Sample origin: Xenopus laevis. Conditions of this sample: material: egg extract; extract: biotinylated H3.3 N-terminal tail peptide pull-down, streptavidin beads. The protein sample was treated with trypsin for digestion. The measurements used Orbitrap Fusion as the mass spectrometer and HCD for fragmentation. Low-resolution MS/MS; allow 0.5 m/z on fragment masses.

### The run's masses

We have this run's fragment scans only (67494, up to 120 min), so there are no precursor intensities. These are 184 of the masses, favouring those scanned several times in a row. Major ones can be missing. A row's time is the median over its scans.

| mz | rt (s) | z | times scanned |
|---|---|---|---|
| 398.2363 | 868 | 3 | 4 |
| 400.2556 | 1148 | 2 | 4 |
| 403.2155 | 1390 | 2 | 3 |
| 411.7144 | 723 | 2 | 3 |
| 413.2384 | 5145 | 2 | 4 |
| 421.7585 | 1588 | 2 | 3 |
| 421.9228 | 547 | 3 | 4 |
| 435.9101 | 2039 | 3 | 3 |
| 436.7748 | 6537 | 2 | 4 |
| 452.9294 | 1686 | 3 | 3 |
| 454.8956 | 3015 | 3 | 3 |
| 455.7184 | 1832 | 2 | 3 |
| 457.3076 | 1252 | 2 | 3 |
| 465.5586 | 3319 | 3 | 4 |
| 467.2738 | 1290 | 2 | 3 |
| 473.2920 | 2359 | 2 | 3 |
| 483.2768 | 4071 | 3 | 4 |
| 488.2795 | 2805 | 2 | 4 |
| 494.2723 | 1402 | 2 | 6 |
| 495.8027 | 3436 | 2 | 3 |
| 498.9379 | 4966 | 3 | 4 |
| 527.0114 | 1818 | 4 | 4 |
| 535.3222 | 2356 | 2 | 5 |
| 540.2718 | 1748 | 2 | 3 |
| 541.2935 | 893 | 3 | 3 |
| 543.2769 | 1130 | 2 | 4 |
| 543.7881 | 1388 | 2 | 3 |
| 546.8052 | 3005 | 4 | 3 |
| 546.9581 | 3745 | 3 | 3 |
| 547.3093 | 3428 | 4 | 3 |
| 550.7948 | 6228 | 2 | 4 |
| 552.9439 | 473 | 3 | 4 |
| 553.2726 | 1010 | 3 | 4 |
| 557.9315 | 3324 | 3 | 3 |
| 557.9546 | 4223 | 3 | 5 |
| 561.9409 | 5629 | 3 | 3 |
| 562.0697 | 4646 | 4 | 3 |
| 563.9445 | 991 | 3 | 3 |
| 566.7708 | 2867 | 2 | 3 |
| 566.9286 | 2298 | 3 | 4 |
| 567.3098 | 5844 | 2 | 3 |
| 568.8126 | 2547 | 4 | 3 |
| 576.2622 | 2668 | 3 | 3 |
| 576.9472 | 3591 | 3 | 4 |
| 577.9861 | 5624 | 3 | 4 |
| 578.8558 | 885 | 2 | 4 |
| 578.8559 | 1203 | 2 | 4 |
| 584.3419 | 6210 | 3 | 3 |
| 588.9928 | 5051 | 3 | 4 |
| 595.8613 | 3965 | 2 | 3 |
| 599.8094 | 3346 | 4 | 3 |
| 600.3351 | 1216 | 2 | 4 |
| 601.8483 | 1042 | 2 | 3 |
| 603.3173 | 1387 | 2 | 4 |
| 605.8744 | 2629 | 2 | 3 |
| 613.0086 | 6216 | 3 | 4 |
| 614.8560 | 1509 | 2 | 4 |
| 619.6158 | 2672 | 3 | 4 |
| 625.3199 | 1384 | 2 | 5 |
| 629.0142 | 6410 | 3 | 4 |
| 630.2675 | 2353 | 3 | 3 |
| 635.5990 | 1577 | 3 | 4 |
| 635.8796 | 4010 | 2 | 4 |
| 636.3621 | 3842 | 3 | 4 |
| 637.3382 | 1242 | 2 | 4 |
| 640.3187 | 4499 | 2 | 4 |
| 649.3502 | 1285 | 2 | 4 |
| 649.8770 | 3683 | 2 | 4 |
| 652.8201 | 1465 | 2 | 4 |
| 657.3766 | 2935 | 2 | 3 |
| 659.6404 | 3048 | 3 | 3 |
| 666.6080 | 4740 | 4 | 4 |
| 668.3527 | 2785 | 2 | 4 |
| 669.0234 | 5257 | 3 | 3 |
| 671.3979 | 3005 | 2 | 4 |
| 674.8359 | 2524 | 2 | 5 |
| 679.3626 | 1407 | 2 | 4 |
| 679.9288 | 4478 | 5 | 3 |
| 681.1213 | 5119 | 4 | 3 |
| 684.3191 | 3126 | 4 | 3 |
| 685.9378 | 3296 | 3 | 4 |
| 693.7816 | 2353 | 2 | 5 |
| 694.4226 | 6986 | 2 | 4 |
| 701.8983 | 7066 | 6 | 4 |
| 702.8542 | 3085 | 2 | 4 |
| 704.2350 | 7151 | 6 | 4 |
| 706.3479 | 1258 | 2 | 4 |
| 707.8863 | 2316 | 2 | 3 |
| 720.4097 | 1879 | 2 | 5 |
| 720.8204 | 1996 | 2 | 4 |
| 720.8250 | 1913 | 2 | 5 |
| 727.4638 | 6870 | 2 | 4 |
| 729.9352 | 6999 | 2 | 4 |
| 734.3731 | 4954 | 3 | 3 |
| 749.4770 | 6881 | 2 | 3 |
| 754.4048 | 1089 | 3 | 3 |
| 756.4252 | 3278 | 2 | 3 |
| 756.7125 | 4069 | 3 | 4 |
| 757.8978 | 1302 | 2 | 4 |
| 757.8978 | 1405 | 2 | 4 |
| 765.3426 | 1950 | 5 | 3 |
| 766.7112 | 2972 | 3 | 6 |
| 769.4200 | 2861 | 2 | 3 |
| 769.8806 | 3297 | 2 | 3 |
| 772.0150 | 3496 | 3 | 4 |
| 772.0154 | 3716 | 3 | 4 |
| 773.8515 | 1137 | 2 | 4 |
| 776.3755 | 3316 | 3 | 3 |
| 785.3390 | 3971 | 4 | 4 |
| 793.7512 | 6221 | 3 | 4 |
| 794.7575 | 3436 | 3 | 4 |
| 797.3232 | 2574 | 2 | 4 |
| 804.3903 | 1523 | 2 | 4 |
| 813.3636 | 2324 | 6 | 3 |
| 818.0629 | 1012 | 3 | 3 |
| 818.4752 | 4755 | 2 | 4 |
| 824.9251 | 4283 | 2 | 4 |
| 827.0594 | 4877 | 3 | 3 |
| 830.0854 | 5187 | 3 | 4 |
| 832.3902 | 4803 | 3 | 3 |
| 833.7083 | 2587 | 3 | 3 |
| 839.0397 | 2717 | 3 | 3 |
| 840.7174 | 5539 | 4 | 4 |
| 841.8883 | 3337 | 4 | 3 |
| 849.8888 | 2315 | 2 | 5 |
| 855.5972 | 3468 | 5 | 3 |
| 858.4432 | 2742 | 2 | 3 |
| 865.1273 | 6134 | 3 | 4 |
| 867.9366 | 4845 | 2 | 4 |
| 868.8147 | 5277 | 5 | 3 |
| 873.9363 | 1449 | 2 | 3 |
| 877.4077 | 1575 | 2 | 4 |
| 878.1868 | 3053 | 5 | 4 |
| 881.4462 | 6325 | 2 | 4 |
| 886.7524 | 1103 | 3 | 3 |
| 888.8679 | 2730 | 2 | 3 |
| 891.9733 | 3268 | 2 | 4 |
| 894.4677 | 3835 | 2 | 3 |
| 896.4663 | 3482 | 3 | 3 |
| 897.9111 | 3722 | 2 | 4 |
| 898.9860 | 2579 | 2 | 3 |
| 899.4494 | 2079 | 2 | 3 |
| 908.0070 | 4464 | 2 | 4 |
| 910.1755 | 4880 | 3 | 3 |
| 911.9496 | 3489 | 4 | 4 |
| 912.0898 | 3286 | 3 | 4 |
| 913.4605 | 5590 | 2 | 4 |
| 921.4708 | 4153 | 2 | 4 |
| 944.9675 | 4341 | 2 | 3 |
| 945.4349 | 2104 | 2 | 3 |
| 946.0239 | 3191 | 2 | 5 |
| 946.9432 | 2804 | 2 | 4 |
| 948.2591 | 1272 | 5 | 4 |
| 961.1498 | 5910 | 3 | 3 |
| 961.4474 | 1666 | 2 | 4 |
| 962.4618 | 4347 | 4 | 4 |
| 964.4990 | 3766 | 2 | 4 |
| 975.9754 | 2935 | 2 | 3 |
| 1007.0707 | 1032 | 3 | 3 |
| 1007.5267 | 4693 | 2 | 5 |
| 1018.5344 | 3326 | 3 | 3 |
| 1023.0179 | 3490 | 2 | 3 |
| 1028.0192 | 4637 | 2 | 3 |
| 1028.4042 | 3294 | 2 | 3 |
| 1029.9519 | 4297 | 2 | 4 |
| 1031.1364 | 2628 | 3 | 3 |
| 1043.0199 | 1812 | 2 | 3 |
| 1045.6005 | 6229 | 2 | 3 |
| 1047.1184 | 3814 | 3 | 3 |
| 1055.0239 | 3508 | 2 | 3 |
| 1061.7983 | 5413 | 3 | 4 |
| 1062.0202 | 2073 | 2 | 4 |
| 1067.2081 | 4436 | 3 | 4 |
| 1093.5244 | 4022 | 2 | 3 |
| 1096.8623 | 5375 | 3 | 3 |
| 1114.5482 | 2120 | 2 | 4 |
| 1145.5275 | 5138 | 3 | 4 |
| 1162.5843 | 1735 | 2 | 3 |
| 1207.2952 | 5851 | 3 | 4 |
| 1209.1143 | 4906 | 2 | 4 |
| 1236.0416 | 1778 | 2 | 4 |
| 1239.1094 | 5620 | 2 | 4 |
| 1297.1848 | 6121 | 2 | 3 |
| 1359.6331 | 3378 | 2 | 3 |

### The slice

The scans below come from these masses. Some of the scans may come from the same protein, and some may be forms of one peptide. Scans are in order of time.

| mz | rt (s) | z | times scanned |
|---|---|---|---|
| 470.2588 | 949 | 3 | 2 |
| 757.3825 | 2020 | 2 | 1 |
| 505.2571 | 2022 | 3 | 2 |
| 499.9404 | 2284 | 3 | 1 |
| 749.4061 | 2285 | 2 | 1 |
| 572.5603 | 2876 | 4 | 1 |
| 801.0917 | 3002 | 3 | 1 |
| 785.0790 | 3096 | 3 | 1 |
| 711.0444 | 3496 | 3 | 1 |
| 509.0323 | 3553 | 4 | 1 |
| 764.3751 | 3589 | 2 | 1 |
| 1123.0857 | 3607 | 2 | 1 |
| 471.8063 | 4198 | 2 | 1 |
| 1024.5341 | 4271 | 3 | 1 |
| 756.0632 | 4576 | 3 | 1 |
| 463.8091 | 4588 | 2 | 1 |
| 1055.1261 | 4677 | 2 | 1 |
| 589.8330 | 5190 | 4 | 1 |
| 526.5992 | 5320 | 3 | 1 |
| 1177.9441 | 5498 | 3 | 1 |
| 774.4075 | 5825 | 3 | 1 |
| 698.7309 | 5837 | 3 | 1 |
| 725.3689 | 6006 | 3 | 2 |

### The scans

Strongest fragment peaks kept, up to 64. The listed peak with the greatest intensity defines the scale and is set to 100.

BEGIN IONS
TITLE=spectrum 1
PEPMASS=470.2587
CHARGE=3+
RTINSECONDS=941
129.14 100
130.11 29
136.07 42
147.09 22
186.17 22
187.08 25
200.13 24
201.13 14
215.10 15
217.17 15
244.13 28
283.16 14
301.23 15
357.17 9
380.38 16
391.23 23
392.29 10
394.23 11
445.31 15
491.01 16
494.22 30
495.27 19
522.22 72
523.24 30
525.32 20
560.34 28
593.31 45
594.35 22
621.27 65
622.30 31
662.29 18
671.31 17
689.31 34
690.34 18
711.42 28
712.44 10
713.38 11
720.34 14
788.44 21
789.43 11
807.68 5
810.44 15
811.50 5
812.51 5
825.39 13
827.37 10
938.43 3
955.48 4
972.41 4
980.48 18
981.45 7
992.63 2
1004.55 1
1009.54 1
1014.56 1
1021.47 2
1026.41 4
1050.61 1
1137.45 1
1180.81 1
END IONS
Explained peaks:
129.14 a1 or y1-H2O
147.09 y1
391.23 b3
445.31 y4
494.22 a4
522.22 b4
523.24 b4 M+1
560.34 y5
593.31 a5
621.27 b5
622.30 b5 M+1
671.31 y6-H2O
689.31 y6
690.34 y6 M+1
720.34 b6
788.44 y7
789.43 y7 M+1
1021.47 b9
Assignment: RFSMVVEDGKIK (prob. 0.99)
Source protein: Peroxiredoxin-5 (XELAEV_18022201mg, A0A974HNH0)

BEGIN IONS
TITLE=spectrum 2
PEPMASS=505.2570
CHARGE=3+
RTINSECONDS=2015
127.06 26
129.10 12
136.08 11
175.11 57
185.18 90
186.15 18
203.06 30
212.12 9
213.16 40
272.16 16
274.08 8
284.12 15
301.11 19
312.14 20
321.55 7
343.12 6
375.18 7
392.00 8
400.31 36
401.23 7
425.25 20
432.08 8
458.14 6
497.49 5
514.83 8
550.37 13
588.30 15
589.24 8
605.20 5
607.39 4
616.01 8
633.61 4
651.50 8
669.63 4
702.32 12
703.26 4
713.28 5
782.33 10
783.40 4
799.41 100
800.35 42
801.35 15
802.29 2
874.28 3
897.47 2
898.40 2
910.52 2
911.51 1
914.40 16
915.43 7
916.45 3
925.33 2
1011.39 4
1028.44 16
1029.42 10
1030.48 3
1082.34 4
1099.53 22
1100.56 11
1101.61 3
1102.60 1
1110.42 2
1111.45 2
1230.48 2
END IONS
Explained peaks:
136.08 immonium Y
175.11 y1
185.18 a2
213.16 b2
284.12 b3
301.11 b6(2+)
312.14 y2
400.31 y6(2+)
425.25 y3
514.83 y8(2+)
550.37 y9(2+)
588.30 y4
616.01 y10(2+)
651.50 y11(2+)
702.32 y5
703.26 y5 M+1
782.33 y6-NH3
783.40 y6-NH3 M+1
799.41 y6
800.35 y6 M+1
897.47 y7-NH3
914.40 y7
915.43 y7 M+1
1011.39 y8-NH3
1028.44 y8
1029.42 y8 M+1
1099.53 y9
1100.56 y9 M+1
1230.48 y10
Assignment: VLAMANDPNYLHR (prob. 0.99)
Source protein: Uncharacterized protein (XELAEV_18035488mg, A0A974CG04)

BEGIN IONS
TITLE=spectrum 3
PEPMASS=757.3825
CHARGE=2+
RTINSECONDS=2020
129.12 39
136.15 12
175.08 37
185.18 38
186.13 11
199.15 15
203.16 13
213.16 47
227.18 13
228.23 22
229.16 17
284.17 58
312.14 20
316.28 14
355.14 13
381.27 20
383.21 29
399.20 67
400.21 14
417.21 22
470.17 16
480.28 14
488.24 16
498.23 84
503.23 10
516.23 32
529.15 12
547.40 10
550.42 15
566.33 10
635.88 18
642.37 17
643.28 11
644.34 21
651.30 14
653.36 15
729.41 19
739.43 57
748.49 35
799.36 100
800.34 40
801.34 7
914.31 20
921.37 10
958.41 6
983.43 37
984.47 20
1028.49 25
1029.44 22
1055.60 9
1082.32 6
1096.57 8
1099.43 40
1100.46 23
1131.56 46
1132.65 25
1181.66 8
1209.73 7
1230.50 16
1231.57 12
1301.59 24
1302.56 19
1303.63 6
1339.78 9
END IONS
The same neutral mass as scan 2, at another charge and at about the same time. The peaks in common include that scan's y2, y6, y7, y8, y9, y9(2+), y10 and y11(2+).
Explained peaks:
136.15 immonium Y
175.08 y1
185.18 a2
213.16 b2
284.17 b3
312.14 y2
550.42 y9(2+)
651.30 y11(2+)
748.49 p-H2O(2+)
799.36 y6
800.34 y6 M+1
914.31 y7
1028.49 y8
1099.43 y9
1100.46 y9 M+1
1230.50 y10
1231.57 y10 M+1
1301.59 y11
1302.56 y11 M+1
Assignment: VLAMANDPNYLHR (prob. 0.99)
Source protein: Uncharacterized protein (XELAEV_18035488mg, A0A974CG04)

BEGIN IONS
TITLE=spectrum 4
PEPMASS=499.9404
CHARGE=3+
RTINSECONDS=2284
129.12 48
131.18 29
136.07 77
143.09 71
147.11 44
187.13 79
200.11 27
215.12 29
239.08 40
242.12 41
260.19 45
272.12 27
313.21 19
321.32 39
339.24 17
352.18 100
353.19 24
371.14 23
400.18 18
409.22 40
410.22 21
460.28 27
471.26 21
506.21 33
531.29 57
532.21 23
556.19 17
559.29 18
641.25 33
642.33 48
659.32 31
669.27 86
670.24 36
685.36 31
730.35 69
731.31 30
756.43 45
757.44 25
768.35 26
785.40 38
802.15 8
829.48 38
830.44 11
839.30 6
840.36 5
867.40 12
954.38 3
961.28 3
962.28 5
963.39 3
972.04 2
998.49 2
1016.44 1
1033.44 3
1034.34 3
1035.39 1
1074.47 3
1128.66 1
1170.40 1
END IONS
Explained peaks:
129.12 y1-H2O
136.07 immonium Y
147.11 y1
239.08 b2
242.12 y2-H2O
260.19 y2
352.18 b3
353.19 b3 M+1
371.14 y3-H2O
460.28 y4
506.21 b5
531.29 y5
532.21 y5 M+1
642.33 y6-NH3
659.32 y6
669.27 b6
670.24 b6 M+1
730.35 y7
731.31 y7 M+1
768.35 b7
829.48 y8
830.44 y8 M+1
839.30 b8
Assignment: THLPGYVAQAAELK (prob. 0.99)
Source protein: Peroxiredoxin-5 (XELAEV_18022201mg, A0A974HNH0)

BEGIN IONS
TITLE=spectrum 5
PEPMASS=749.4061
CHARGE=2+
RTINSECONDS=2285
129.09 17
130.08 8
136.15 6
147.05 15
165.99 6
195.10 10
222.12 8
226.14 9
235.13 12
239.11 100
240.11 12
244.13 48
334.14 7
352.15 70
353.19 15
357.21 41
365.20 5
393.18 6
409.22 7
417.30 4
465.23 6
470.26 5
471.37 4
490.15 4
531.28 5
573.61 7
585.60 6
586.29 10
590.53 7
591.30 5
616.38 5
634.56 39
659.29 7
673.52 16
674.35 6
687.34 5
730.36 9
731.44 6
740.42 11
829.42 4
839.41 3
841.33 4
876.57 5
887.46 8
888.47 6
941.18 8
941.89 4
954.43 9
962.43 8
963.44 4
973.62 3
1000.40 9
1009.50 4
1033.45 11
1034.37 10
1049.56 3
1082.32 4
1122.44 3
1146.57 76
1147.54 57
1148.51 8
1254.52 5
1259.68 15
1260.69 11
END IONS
Same neutral mass as scan 4, in a different charge state and at about the same time. Recurring here: scan 4's b2, b3, b8, y1, y5, y6, y7 and y8.
Explained peaks:
129.09 y1-H2O
136.15 immonium Y
147.05 y1
239.11 b2
334.14 b3-H2O
352.15 b3
353.19 b3 M+1
531.28 y5
659.29 y6
730.36 y7
740.42 p-H2O(2+)
829.42 y8
839.41 b8
1049.56 y10
1146.57 y11
1147.54 y11 M+1
1259.68 y12
1260.69 y12 M+1
Assignment: THLPGYVAQAAELK (prob. 0.99)
Source protein: Peroxiredoxin-5 (XELAEV_18022201mg, A0A974HNH0)

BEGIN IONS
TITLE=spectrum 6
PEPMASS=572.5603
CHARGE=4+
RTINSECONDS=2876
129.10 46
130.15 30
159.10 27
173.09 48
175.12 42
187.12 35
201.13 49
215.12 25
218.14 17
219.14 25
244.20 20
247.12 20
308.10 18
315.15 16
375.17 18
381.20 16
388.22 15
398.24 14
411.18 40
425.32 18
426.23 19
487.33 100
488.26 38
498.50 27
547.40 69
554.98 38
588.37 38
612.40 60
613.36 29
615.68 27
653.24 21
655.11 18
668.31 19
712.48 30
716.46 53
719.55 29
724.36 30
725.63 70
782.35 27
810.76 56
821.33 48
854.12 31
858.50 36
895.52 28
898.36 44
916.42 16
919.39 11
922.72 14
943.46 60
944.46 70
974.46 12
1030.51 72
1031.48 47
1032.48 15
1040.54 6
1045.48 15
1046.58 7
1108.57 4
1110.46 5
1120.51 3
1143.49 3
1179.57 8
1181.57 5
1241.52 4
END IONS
Explained peaks:
173.09 a2
175.12 y1
201.13 b2
315.15 b3
426.23 b4-H2O
612.40 y5
613.36 y5 M+1
615.68 y16(3+)
655.11 y11(2+)
668.31 b6
712.48 y12(2+)
725.63 y19(3+)
810.76 y14(2+)
854.12 y15(2+)
858.50 y7
922.72 y16(2+)
943.46 b17(2+)
Assignment: ISNEHSPVDLEAHFVPLVKR (prob. 0.99)
Source protein: Uncharacterized protein (XELAEV_18035488mg, A0A974CG04)

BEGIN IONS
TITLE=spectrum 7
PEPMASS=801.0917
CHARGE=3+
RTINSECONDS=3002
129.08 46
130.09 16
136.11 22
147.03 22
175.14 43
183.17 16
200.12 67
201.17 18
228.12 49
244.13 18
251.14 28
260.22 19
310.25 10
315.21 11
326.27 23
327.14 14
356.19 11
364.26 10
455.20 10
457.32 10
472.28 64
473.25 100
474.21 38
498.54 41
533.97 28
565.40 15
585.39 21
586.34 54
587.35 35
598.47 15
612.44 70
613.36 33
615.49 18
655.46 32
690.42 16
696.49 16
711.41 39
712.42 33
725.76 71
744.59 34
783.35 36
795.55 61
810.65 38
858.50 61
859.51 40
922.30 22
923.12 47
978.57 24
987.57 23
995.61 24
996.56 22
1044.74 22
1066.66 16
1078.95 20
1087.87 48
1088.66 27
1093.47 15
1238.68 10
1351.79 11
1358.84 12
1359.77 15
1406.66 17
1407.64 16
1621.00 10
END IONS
Compared with scan 6, the neutral mass is about 114.04 Da heavier. Recurring here: scan 6's y1, y5, y7, y14(2+), y16(3+) and y19(3+). Shifted by that mass: scan 6's b2 to 315.21 (b3 here).
Explained peaks:
175.14 y1
200.12 a2
228.12 b2
315.21 b3
356.19 y6(2+)
498.54 y8(2+)
533.97 y9(2+)
598.47 y10(2+)
612.44 y5
613.36 y5 M+1
615.49 y16(3+)
696.49 y18(3+)
711.41 y6
725.76 y19(3+)
810.65 y14(2+)
858.50 y7
859.51 y7 M+1
995.61 y8
1066.66 y9
1087.87 y19(2+)
1093.47 b10
1406.66 b13
1407.64 b13 M+1
Assignment: NISNEHSPVDLEAHFVPLVKR (prob. 0.99)
Source protein: Uncharacterized protein (XELAEV_18035488mg, A0A974CG04)

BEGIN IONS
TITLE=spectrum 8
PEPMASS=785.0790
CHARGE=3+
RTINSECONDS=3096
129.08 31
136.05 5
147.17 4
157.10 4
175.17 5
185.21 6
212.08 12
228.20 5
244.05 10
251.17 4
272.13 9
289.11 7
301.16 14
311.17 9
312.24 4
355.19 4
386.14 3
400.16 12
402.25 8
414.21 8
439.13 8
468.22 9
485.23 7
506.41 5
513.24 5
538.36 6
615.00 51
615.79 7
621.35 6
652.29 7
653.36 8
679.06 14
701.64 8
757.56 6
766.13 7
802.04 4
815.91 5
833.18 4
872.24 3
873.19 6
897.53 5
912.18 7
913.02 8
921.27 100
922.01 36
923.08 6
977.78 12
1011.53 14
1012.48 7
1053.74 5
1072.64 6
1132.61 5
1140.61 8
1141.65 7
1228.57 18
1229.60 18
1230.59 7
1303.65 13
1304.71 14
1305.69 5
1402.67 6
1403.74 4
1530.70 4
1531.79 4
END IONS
Explained peaks:
129.08 a2
136.05 immonium Y
175.17 y1
244.05 a3
251.17 y4(2+)
272.13 b3
400.16 b4
402.25 y3
468.22 y13(3+)
485.23 a5
506.41 y10(2+)
513.24 b5
701.64 y13(2+)
766.13 y14(2+)
815.91 y15(2+)
897.53 y8
921.27 y17(2+)
977.78 y18(2+)
1011.53 y10
1012.48 y10 M+1
1140.61 y11
1141.65 y11 M+1
1303.65 y12
1402.67 y13
1403.74 y13 M+1
1530.70 y14
1531.79 y14 M+1
Assignment: VGDQLPNVQVYEGGPGNKVNIR (prob. 0.99)
Source protein: Peroxiredoxin-5 (XELAEV_18022201mg, A0A974HNH0)

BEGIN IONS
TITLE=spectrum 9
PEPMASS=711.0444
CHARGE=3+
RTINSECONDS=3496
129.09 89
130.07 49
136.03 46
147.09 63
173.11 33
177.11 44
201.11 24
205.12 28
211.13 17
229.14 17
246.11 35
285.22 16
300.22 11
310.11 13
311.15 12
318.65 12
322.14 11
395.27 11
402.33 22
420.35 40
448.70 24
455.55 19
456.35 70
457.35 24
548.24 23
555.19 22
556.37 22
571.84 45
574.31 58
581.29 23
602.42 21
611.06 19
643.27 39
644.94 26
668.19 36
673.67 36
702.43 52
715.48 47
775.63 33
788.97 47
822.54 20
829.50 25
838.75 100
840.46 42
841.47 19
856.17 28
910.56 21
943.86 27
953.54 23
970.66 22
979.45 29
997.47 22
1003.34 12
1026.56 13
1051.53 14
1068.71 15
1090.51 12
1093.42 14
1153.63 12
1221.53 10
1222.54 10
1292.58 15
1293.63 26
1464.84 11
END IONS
Relative to scan 6, the neutral mass is about 156.10 Da lighter. Recurring here: that scan's b2, b6 and b17(2+). Moved by the same mass, divided by the ion's charge: scan 6's y5 to 456.35 (y4 here), y7 to 702.43 (y6 here), y15(2+) to 775.63 (y14(2+) here), y19(3+) to 673.67 (y18(3+) here).
Explained peaks:
129.09 y1-H2O
147.09 y1
173.11 a2
201.11 b2
229.14 y2-NH3 or y4(2+)
246.11 y2
420.35 y7(2+)
456.35 y4
457.35 y4 M+1
581.29 b5
602.42 b11-H2O(2+)
668.19 b6
673.67 y18(3+)
702.43 y6
715.48 b13(2+)
775.63 y14(2+)
788.97 b14(2+)
822.54 y7-NH3
829.50 b15-H2O(2+)
838.75 b15(2+)
910.56 y8
943.86 b17(2+)
979.45 b9
1221.53 b11
1292.58 b12
Assignment: ISNEHSPVDLEAHFVPLVK (prob. 0.99)
Source protein: Uncharacterized protein (XELAEV_18035488mg, A0A974CG04)

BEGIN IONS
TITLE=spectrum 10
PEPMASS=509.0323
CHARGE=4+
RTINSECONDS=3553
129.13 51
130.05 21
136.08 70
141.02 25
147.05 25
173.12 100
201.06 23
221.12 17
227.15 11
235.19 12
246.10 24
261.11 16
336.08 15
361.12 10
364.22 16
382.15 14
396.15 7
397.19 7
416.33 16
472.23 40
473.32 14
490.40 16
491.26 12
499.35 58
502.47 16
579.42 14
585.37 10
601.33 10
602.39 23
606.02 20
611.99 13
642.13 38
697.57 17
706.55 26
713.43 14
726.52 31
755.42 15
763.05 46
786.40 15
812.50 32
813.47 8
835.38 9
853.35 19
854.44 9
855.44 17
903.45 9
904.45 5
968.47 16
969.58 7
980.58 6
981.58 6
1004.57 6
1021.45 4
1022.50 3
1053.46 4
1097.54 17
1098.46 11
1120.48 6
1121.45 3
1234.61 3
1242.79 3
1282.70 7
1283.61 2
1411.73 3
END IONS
Explained peaks:
129.13 y1-H2O
147.05 y1
173.12 a2
201.06 b2
246.10 y2
472.23 y4
473.32 y4 M+1
585.37 y5
602.39 b11-H2O(2+)
713.43 y6
726.52 y13(2+)
786.40 y14-NH3(2+) or y14-H2O(2+)
812.50 y7
813.47 y7 M+1
980.58 y9
1053.46 b9
Assignment: SLEDHPLFNPAVKIPEVK (prob. 0.99)
Source protein: ATP-dependent RNA helicase dhx29 (dhx29, A3KMI0)

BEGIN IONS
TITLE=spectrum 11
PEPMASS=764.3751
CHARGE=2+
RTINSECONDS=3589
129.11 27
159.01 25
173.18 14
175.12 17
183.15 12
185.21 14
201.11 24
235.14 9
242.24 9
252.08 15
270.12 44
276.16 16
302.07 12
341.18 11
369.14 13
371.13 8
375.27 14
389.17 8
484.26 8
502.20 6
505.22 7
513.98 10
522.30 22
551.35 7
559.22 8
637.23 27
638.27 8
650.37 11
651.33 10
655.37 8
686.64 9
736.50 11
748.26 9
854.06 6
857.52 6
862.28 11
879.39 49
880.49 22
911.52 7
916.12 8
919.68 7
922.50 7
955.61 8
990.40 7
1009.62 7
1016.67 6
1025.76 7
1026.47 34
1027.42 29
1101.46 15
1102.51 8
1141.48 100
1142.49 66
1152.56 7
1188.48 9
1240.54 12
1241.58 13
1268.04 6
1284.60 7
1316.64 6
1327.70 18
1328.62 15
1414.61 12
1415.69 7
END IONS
Explained peaks:
173.18 a2
175.12 y1
183.15 b2-H2O
201.11 b2
270.12 b3-H2O
276.16 y2
369.14 b4-H2O
375.27 y3
484.26 b5-H2O
502.20 b5
513.98 y8(2+)
522.30 y4
637.23 y5
638.27 y5 M+1
655.37 y11-H2O(2+)
748.26 y6-NH3
879.39 y7
880.49 y7 M+1
1026.47 y8
1141.48 y9
1142.49 y9 M+1
1240.54 y10
1327.70 y11
1328.62 y11 M+1
1414.61 y12
1415.69 y12 M+1
Assignment: LSSVDFNQDFVTR (prob. 0.99)
Source protein: Multifunctional methyltransferase subunit TRM112-like protein (XELAEV_18024234mg, A0A974CZN9)

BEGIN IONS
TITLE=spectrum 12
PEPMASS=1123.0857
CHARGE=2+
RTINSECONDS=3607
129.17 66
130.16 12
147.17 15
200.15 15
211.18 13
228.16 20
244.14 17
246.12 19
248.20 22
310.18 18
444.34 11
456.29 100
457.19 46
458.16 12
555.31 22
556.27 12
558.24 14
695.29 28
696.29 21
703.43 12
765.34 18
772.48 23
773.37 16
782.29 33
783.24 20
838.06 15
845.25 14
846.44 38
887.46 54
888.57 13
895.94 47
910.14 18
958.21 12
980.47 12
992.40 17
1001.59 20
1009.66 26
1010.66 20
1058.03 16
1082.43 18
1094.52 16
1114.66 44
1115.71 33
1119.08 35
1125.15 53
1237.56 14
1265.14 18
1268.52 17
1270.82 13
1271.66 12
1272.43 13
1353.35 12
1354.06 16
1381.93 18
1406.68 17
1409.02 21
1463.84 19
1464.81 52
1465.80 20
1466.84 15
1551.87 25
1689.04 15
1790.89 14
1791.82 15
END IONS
Relative to scan 9, this peptide measures about 114.05 Da heavier. Shared peaks include scan 9's y1, y2 and y4. Moved by the same mass, divided by the ion's charge: that scan's b5 to 695.29 (b6 here), b6 to 782.29 (b7 here), b12 to 1406.68 (b13 here), b13(2+) to 772.48 (b14(2+) here).
Explained peaks:
129.17 y1-H2O
147.17 y1
200.15 a2
211.18 b2-NH3
228.16 b2 or y2-H2O
246.12 y2
456.29 y4
555.31 y5
558.24 b5
695.29 b6
765.34 b7-NH3
772.48 b14(2+)
782.29 b7
783.24 b7 M+1
1009.66 y18(2+)
1406.68 b13
1463.84 y13
Assignment: NISNEHSPVDLEAHFVPLVK (prob. 0.99)
Source protein: Uncharacterized protein (XELAEV_18035488mg, A0A974CG04)

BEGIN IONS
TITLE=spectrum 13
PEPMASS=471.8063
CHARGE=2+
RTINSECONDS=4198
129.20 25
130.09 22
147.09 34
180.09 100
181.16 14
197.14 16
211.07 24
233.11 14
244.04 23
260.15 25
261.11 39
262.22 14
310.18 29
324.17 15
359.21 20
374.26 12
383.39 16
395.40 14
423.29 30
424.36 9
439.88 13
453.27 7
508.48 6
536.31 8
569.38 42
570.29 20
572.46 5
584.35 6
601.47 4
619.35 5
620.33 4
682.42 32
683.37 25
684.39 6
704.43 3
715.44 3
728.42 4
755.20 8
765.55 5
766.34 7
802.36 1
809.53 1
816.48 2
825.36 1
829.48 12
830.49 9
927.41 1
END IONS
Explained peaks:
147.09 y1
233.11 a2
244.04 b2-NH3
260.15 y2
261.11 b2
359.21 y3
374.26 b3
453.27 b4-H2O
569.38 y5
570.29 y5 M+1
584.35 b5
682.42 y6
829.48 y7
Assignment: LM[+15.9949]LPIVLK (prob. 0.99)
Source protein: Uncharacterized protein (XELAEV_18035488mg, A0A974CG04)

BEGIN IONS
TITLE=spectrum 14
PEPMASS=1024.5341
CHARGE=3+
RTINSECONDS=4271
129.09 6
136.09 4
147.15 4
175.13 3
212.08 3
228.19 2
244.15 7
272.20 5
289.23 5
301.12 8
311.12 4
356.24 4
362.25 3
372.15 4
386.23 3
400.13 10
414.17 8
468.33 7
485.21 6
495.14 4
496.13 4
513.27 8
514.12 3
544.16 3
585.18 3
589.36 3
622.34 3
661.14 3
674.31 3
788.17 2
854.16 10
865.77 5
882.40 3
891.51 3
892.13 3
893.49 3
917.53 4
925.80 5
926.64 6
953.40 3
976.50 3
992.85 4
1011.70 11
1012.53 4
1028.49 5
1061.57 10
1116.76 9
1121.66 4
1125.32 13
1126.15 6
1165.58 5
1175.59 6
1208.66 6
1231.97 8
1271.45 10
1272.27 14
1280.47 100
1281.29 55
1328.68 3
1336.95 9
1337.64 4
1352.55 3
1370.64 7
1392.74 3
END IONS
Against scan 8, the neutral mass is about 718.37 Da heavier. The peaks in common include scan 8's b3, b4 and b5. Moved by the same mass, divided by the ion's charge: that scan's y1 to 893.49 (y7 here), y10(2+) to 865.77 (y16(2+) here), y14(2+) to 1125.32 (y20(2+) here), y17(2+) to 1280.47 (y23(2+) here), y18(2+) to 1336.95 (y24(2+) here).
Explained peaks:
136.09 immonium Y
147.15 y1
272.20 b3
362.25 y3
400.13 b4
513.27 b5
514.12 b5 M+1
622.34 y5
854.16 b17-H2O(2+) or y23(3+)
865.77 y16(2+)
893.49 y7
976.50 b19(2+)
1011.70 y18(2+)
1125.32 y20(2+)
1231.97 y22(2+)
1271.45 y23-H2O(2+)
1280.47 y23(2+)
1336.95 y24(2+)
Assignment: VGDQLPNVQVYEGGPGNKVNIRDLFTNK (prob. 0.99)
Source protein: Peroxiredoxin-5 (XELAEV_18022201mg, A0A974HNH0)

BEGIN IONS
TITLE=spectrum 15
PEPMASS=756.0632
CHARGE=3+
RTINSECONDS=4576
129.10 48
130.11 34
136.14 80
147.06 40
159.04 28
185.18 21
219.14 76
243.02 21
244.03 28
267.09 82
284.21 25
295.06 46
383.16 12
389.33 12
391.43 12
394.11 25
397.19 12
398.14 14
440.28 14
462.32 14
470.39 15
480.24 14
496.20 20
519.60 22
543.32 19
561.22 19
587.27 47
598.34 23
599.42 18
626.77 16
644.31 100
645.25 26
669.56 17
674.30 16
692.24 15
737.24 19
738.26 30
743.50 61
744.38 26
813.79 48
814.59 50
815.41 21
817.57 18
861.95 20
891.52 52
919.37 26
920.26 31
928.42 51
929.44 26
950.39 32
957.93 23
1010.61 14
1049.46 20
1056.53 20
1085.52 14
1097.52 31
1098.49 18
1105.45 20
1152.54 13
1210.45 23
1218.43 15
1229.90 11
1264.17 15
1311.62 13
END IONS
Explained peaks:
129.10 y1-H2O
136.14 immonium Y
147.06 y1
267.09 a2
295.06 b2
394.11 b3
587.27 y5
644.31 y6
645.25 y6 M+1
743.50 y7
744.38 y7 M+1
814.59 y8
815.41 y8 M+1
928.42 y9
929.44 y9 M+1
950.39 b8-H2O
1056.53 y10
1097.52 b9
1098.49 b9 M+1
1152.54 y11-NH3
1210.45 b10
Assignment: YMVADKFIELQNAVGPEITK (prob. 0.99)
Source protein: a variant or close relative of Uncharacterized protein (XELAEV_18035488mg, A0A974CG04)

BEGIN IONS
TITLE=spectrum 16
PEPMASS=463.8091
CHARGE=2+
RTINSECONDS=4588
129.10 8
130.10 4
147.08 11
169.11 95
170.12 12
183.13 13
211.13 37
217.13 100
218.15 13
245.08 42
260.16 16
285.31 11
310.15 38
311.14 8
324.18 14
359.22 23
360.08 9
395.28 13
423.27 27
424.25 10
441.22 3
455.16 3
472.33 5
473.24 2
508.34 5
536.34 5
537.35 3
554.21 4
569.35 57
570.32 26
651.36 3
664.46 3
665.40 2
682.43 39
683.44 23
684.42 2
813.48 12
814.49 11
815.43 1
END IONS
Against scan 13, this peptide measures about 15.99 Da lighter. The peaks in common include scan 13's y1, y2, y3, y5 and y6. Shifted by that mass: that scan's b2 to 245.08, y7 to 813.48.
Explained peaks:
129.10 y1-H2O
147.08 y1
217.13 a2
245.08 b2
260.16 y2
285.31 y5(2+)
359.22 y3
472.33 y4
473.24 y4 M+1
569.35 y5
570.32 y5 M+1
664.46 y6-H2O
682.43 y6
683.44 y6 M+1
813.48 y7
Assignment: LMLPIVLK (prob. 0.99)
Source protein: Uncharacterized protein (XELAEV_18035488mg, A0A974CG04)

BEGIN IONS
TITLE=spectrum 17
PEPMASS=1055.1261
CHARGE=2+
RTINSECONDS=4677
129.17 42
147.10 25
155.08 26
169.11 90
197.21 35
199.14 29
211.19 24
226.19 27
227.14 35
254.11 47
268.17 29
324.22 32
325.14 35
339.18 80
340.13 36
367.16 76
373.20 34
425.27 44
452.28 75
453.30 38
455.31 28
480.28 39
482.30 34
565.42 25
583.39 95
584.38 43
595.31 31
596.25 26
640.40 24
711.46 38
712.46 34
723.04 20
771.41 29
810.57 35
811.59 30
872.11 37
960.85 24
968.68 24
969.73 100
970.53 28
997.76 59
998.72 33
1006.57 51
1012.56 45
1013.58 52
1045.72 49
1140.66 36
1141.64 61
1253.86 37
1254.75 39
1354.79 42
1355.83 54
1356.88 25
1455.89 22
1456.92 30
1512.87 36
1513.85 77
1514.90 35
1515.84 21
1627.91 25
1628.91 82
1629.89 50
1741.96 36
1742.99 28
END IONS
Explained peaks:
147.10 y1
268.17 b3
339.18 a4
367.16 b4
373.20 y3
452.28 a5
480.28 b5
565.42 y5-H2O
583.39 y5
584.38 y5 M+1
595.31 b6
711.46 y6
810.57 y7
997.76 y19(2+)
1012.56 y9
1140.66 y10
1253.86 y11
1354.79 y12
1455.89 y13
1512.87 y14
1627.91 y15
Assignment: IGPVLDGTTLQSDVKPILLK picked at isotope +2 (prob. 0.99)
Source protein: Uncharacterized protein (XELAEV_18035488mg, A0A974CG04)

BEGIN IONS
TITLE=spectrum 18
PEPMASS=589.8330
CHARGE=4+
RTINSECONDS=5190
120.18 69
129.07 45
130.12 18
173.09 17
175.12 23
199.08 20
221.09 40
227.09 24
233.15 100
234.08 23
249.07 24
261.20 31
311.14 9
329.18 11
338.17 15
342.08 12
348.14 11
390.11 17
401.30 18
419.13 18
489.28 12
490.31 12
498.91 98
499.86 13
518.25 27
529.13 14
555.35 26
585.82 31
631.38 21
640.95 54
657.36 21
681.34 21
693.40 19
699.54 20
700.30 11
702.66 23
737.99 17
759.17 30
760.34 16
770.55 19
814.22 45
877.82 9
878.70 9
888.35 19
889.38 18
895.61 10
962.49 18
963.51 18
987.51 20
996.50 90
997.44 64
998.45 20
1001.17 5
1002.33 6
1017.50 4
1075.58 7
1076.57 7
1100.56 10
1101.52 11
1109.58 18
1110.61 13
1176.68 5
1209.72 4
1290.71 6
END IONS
Explained peaks:
120.18 immonium F
175.12 y1
233.15 a2
261.20 b2
329.18 y5(2+)
390.11 b3
401.30 y3
489.28 b4
498.91 y8(2+)
529.13 y4
555.35 y9(2+)
631.38 y11-H2O(2+)
657.36 y5
681.34 b12(2+)
699.54 y18(3+)
770.55 y6
814.22 y14(2+)
877.82 y15(2+)
996.50 y8
997.44 y8 M+1
1109.58 y9
1110.61 y9 M+1
Assignment: FLEVIKPFCAVLPEIQKPER (prob. 0.99)
Source protein: Sec61 translocon alpha 1 subunit S homeolog (sec61a1.S, Q7ZX87)

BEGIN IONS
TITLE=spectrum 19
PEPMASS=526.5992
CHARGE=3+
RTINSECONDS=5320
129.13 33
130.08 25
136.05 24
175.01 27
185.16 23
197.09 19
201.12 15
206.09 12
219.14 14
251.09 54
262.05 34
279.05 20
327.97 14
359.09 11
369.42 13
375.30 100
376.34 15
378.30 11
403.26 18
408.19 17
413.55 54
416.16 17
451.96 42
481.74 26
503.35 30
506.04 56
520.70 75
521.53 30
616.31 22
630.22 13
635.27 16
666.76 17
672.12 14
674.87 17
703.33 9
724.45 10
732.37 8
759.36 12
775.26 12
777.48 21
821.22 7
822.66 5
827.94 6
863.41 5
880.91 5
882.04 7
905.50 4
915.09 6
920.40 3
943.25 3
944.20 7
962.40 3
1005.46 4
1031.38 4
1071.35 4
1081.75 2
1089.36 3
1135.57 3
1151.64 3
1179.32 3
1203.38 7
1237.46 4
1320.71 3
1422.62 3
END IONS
Explained peaks:
129.13 y1-H2O
136.05 immonium Y
251.09 a2
262.05 y2
279.05 b2
375.30 y3
376.34 y3 M+1
520.70 p-H2O(3+)
616.31 b5-H2O
732.37 y6
1089.36 b9
1203.38 b10
Assignment: DYPEEVLRSNLDK (prob. 0.45); or ECDISDVSLQLISR (prob. 0.10); or none of these (prob. 0.45)

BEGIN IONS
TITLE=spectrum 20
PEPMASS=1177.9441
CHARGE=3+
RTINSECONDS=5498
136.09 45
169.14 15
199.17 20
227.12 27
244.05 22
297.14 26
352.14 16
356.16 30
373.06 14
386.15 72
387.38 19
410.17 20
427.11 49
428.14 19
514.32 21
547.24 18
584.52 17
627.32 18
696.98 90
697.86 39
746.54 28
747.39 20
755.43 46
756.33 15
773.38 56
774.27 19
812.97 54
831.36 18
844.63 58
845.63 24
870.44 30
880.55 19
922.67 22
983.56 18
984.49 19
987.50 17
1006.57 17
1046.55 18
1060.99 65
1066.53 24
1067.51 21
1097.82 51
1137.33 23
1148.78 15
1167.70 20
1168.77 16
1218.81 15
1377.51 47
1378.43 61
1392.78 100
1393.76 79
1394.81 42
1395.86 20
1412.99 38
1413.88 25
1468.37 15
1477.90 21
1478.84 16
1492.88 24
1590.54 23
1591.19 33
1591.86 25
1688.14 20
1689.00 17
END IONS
Explained peaks:
136.09 immonium Y
352.14 b3
386.15 y4
514.32 y5
584.52 y11(2+)
627.32 y6
696.98 y13(2+)
746.54 y14(2+)
755.43 y7
756.33 y7 M+1
844.63 y16(2+)
870.44 y8
922.67 b18(2+)
983.56 y9
1060.99 b21-H2O(2+) or y31(3+)
1097.82 y22(2+)
1167.70 y11
1168.77 y11 M+1
1377.51 y27(2+)
1392.78 y13
1393.76 y13 M+1
1412.99 y28(2+)
1468.37 y29-H2O(2+)
1590.54 y31(2+)
Assignment: MGYPEEAPYDAIHVGAAAPVVPQALIDQLKPGGR picked at isotope +1 (prob. 0.90)
Source protein: Protein-L-isoaspartate O-methyltransferase (XELAEV_18027049mg, A0A974HJA7)

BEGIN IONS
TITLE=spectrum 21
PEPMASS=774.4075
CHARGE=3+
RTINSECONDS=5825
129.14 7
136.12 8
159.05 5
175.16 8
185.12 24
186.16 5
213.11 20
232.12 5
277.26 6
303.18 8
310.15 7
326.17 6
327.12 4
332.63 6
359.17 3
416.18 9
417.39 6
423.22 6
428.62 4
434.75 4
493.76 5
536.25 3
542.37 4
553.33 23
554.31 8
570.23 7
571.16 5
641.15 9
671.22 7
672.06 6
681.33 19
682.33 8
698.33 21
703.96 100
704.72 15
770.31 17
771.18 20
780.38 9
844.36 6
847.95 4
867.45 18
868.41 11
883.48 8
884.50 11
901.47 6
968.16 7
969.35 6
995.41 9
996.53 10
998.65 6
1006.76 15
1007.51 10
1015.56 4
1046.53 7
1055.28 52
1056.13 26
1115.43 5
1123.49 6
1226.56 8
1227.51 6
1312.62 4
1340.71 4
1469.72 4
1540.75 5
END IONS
Explained peaks:
175.16 y1
185.12 a2
213.11 b2
277.26 y4(2+)
303.18 y2
310.15 b3
416.18 y3
536.25 y4-NH3
553.33 y4
554.31 y4 M+1
681.33 y5
682.33 y5 M+1
703.96 y18(3+)
770.31 y13(2+)
771.18 b14(2+)
780.38 y6
844.36 y14(2+)
867.45 y7
868.41 y7 M+1
995.41 y8
1006.76 y17(2+)
1055.28 y18(2+)
1123.49 y9
1226.56 y10
1227.51 y10 M+1
Assignment: IVPPDLFAELCQQSVQHLQR (prob. 0.99)
Source protein: COMM domain-containing protein 6 (commd6, Q05AV1)

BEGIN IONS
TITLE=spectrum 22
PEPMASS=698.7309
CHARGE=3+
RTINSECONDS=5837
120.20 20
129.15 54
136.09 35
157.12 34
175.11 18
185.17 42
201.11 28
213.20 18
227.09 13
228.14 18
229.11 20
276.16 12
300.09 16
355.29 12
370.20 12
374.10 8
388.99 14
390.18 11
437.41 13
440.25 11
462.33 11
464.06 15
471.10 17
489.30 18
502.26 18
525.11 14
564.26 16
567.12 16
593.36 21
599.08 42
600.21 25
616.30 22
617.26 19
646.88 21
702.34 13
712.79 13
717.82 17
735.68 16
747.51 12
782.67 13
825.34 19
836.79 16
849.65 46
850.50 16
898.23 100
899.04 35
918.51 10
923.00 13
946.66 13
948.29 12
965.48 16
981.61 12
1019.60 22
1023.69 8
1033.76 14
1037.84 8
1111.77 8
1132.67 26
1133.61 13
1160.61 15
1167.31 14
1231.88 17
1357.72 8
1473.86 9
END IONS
Explained peaks:
129.15 y1-H2O
157.12 a2
185.17 b2
300.09 b3
567.12 y10(2+)
599.08 y16(3+)
616.30 y5 or y11(2+)
747.51 y6
849.65 y15(2+)
898.23 y16(2+)
946.66 y17-H2O(2+)
1019.60 y9
1132.67 y10
1133.61 y10 M+1
1231.88 y11
Assignment: ALDPPQLQVISNAMSLLRK (prob. 0.98)
Source protein: ATP-dependent RNA helicase dhx29 (dhx29, A3KMI0)

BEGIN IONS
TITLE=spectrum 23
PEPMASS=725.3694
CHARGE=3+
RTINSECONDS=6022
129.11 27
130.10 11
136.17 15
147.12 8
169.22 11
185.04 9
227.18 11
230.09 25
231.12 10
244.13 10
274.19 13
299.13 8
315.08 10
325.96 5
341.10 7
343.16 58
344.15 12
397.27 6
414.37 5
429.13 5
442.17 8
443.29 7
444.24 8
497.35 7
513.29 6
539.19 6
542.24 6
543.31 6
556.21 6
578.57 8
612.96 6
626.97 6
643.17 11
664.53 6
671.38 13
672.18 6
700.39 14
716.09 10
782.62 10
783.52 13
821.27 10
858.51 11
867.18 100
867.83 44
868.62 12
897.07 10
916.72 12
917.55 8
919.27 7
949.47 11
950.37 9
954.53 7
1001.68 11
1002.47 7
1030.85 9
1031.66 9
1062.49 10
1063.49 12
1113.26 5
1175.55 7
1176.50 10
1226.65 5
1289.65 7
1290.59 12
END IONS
Explained peaks:
230.09 b2
274.19 y2
315.08 a3
343.16 b3
442.17 b4
539.19 b5
578.57 y15(3+)
700.39 y12-H2O(2+)
821.27 y7
867.18 y15(2+)
916.72 y16(2+)
949.47 y8
1030.85 y18(2+)
1062.49 y9
1175.55 y10
1289.65 y11
Assignment: NDLVPAFQNLLKDCEAEVR (prob. 0.99)
Source protein: Uncharacterized protein (XELAEV_18035488mg, A0A974CG04)

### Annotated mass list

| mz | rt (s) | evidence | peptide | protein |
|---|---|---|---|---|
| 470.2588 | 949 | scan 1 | RFSMVVEDGKIK | Peroxiredoxin-5 (A0A974HNH0) |
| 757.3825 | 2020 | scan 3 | VLAMANDPNYLHR | Uncharacterized protein (A0A974CG04) |
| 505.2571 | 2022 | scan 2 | VLAMANDPNYLHR | Uncharacterized protein (A0A974CG04) |
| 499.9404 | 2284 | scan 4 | THLPGYVAQAAELK | Peroxiredoxin-5 (A0A974HNH0) |
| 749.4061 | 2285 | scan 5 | THLPGYVAQAAELK | Peroxiredoxin-5 (A0A974HNH0) |
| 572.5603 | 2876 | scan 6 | ISNEHSPVDLEAHFVPLVKR | Uncharacterized protein (A0A974CG04) |
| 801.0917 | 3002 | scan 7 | NISNEHSPVDLEAHFVPLVKR | Uncharacterized protein (A0A974CG04) |
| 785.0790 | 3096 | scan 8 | VGDQLPNVQVYEGGPGNKVNIR | Peroxiredoxin-5 (A0A974HNH0) |
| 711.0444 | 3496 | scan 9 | ISNEHSPVDLEAHFVPLVK | Uncharacterized protein (A0A974CG04) |
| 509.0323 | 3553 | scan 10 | SLEDHPLFNPAVKIPEVK | dhx29 |
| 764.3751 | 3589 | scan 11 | LSSVDFNQDFVTR | Multifunctional methyltransferase subunit TRM112-like protein (A0A974CZN9) |
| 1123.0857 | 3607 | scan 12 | NISNEHSPVDLEAHFVPLVK | Uncharacterized protein (A0A974CG04) |
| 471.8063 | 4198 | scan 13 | LM[+15.9949]LPIVLK | Uncharacterized protein (A0A974CG04) |
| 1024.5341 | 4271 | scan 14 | VGDQLPNVQVYEGGPGNKVNIRDLFTNK | Peroxiredoxin-5 (A0A974HNH0) |
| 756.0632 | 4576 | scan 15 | YMVADKFIELQNAVGPEITK | a variant or close relative of Uncharacterized protein (A0A974CG04) |
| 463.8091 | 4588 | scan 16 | LMLPIVLK | Uncharacterized protein (A0A974CG04) |
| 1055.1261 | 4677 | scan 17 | IGPVLDGTTLQSDVKPILLK picked at isotope +2 | Uncharacterized protein (A0A974CG04) |
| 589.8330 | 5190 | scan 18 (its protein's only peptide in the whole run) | FLEVIKPFCAVLPEIQKPER | sec61a1.S (rests on one peptide) |
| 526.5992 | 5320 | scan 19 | DYPEEVLRSNLDK (only a guess) | - |
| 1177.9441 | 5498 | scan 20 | MGYPEEAPYDAIHVGAAAPVVPQALIDQLKPGGR picked at isotope +1 | Protein-L-isoaspartate O-methyltransferase (A0A974HJA7) |
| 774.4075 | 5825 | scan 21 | IVPPDLFAELCQQSVQHLQR | commd6 |
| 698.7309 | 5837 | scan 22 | ALDPPQLQVISNAMSLLRK | dhx29 |
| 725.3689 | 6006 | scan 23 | NDLVPAFQNLLKDCEAEVR | Uncharacterized protein (A0A974CG04) |

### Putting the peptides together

- Scans 1, 4, 5, 8 and 14: 4 peptides of Peroxiredoxin-5 (XELAEV_18022201mg, A0A974HNH0). These scans cover residues 59-86, 104-117 and 182-193 of its 216 residues.
- Scans 2, 3, 6, 7, 9, 12, 13, 15, 16, 17 and 23: 9 peptides of Uncharacterized protein (XELAEV_18035488mg, A0A974CG04) or of its close relatives.
- Scans 10 and 22: 2 peptides of ATP-dependent RNA helicase dhx29 (dhx29, A3KMI0). These scans cover residues 301-318 and 1032-1050 of its 1362 residues.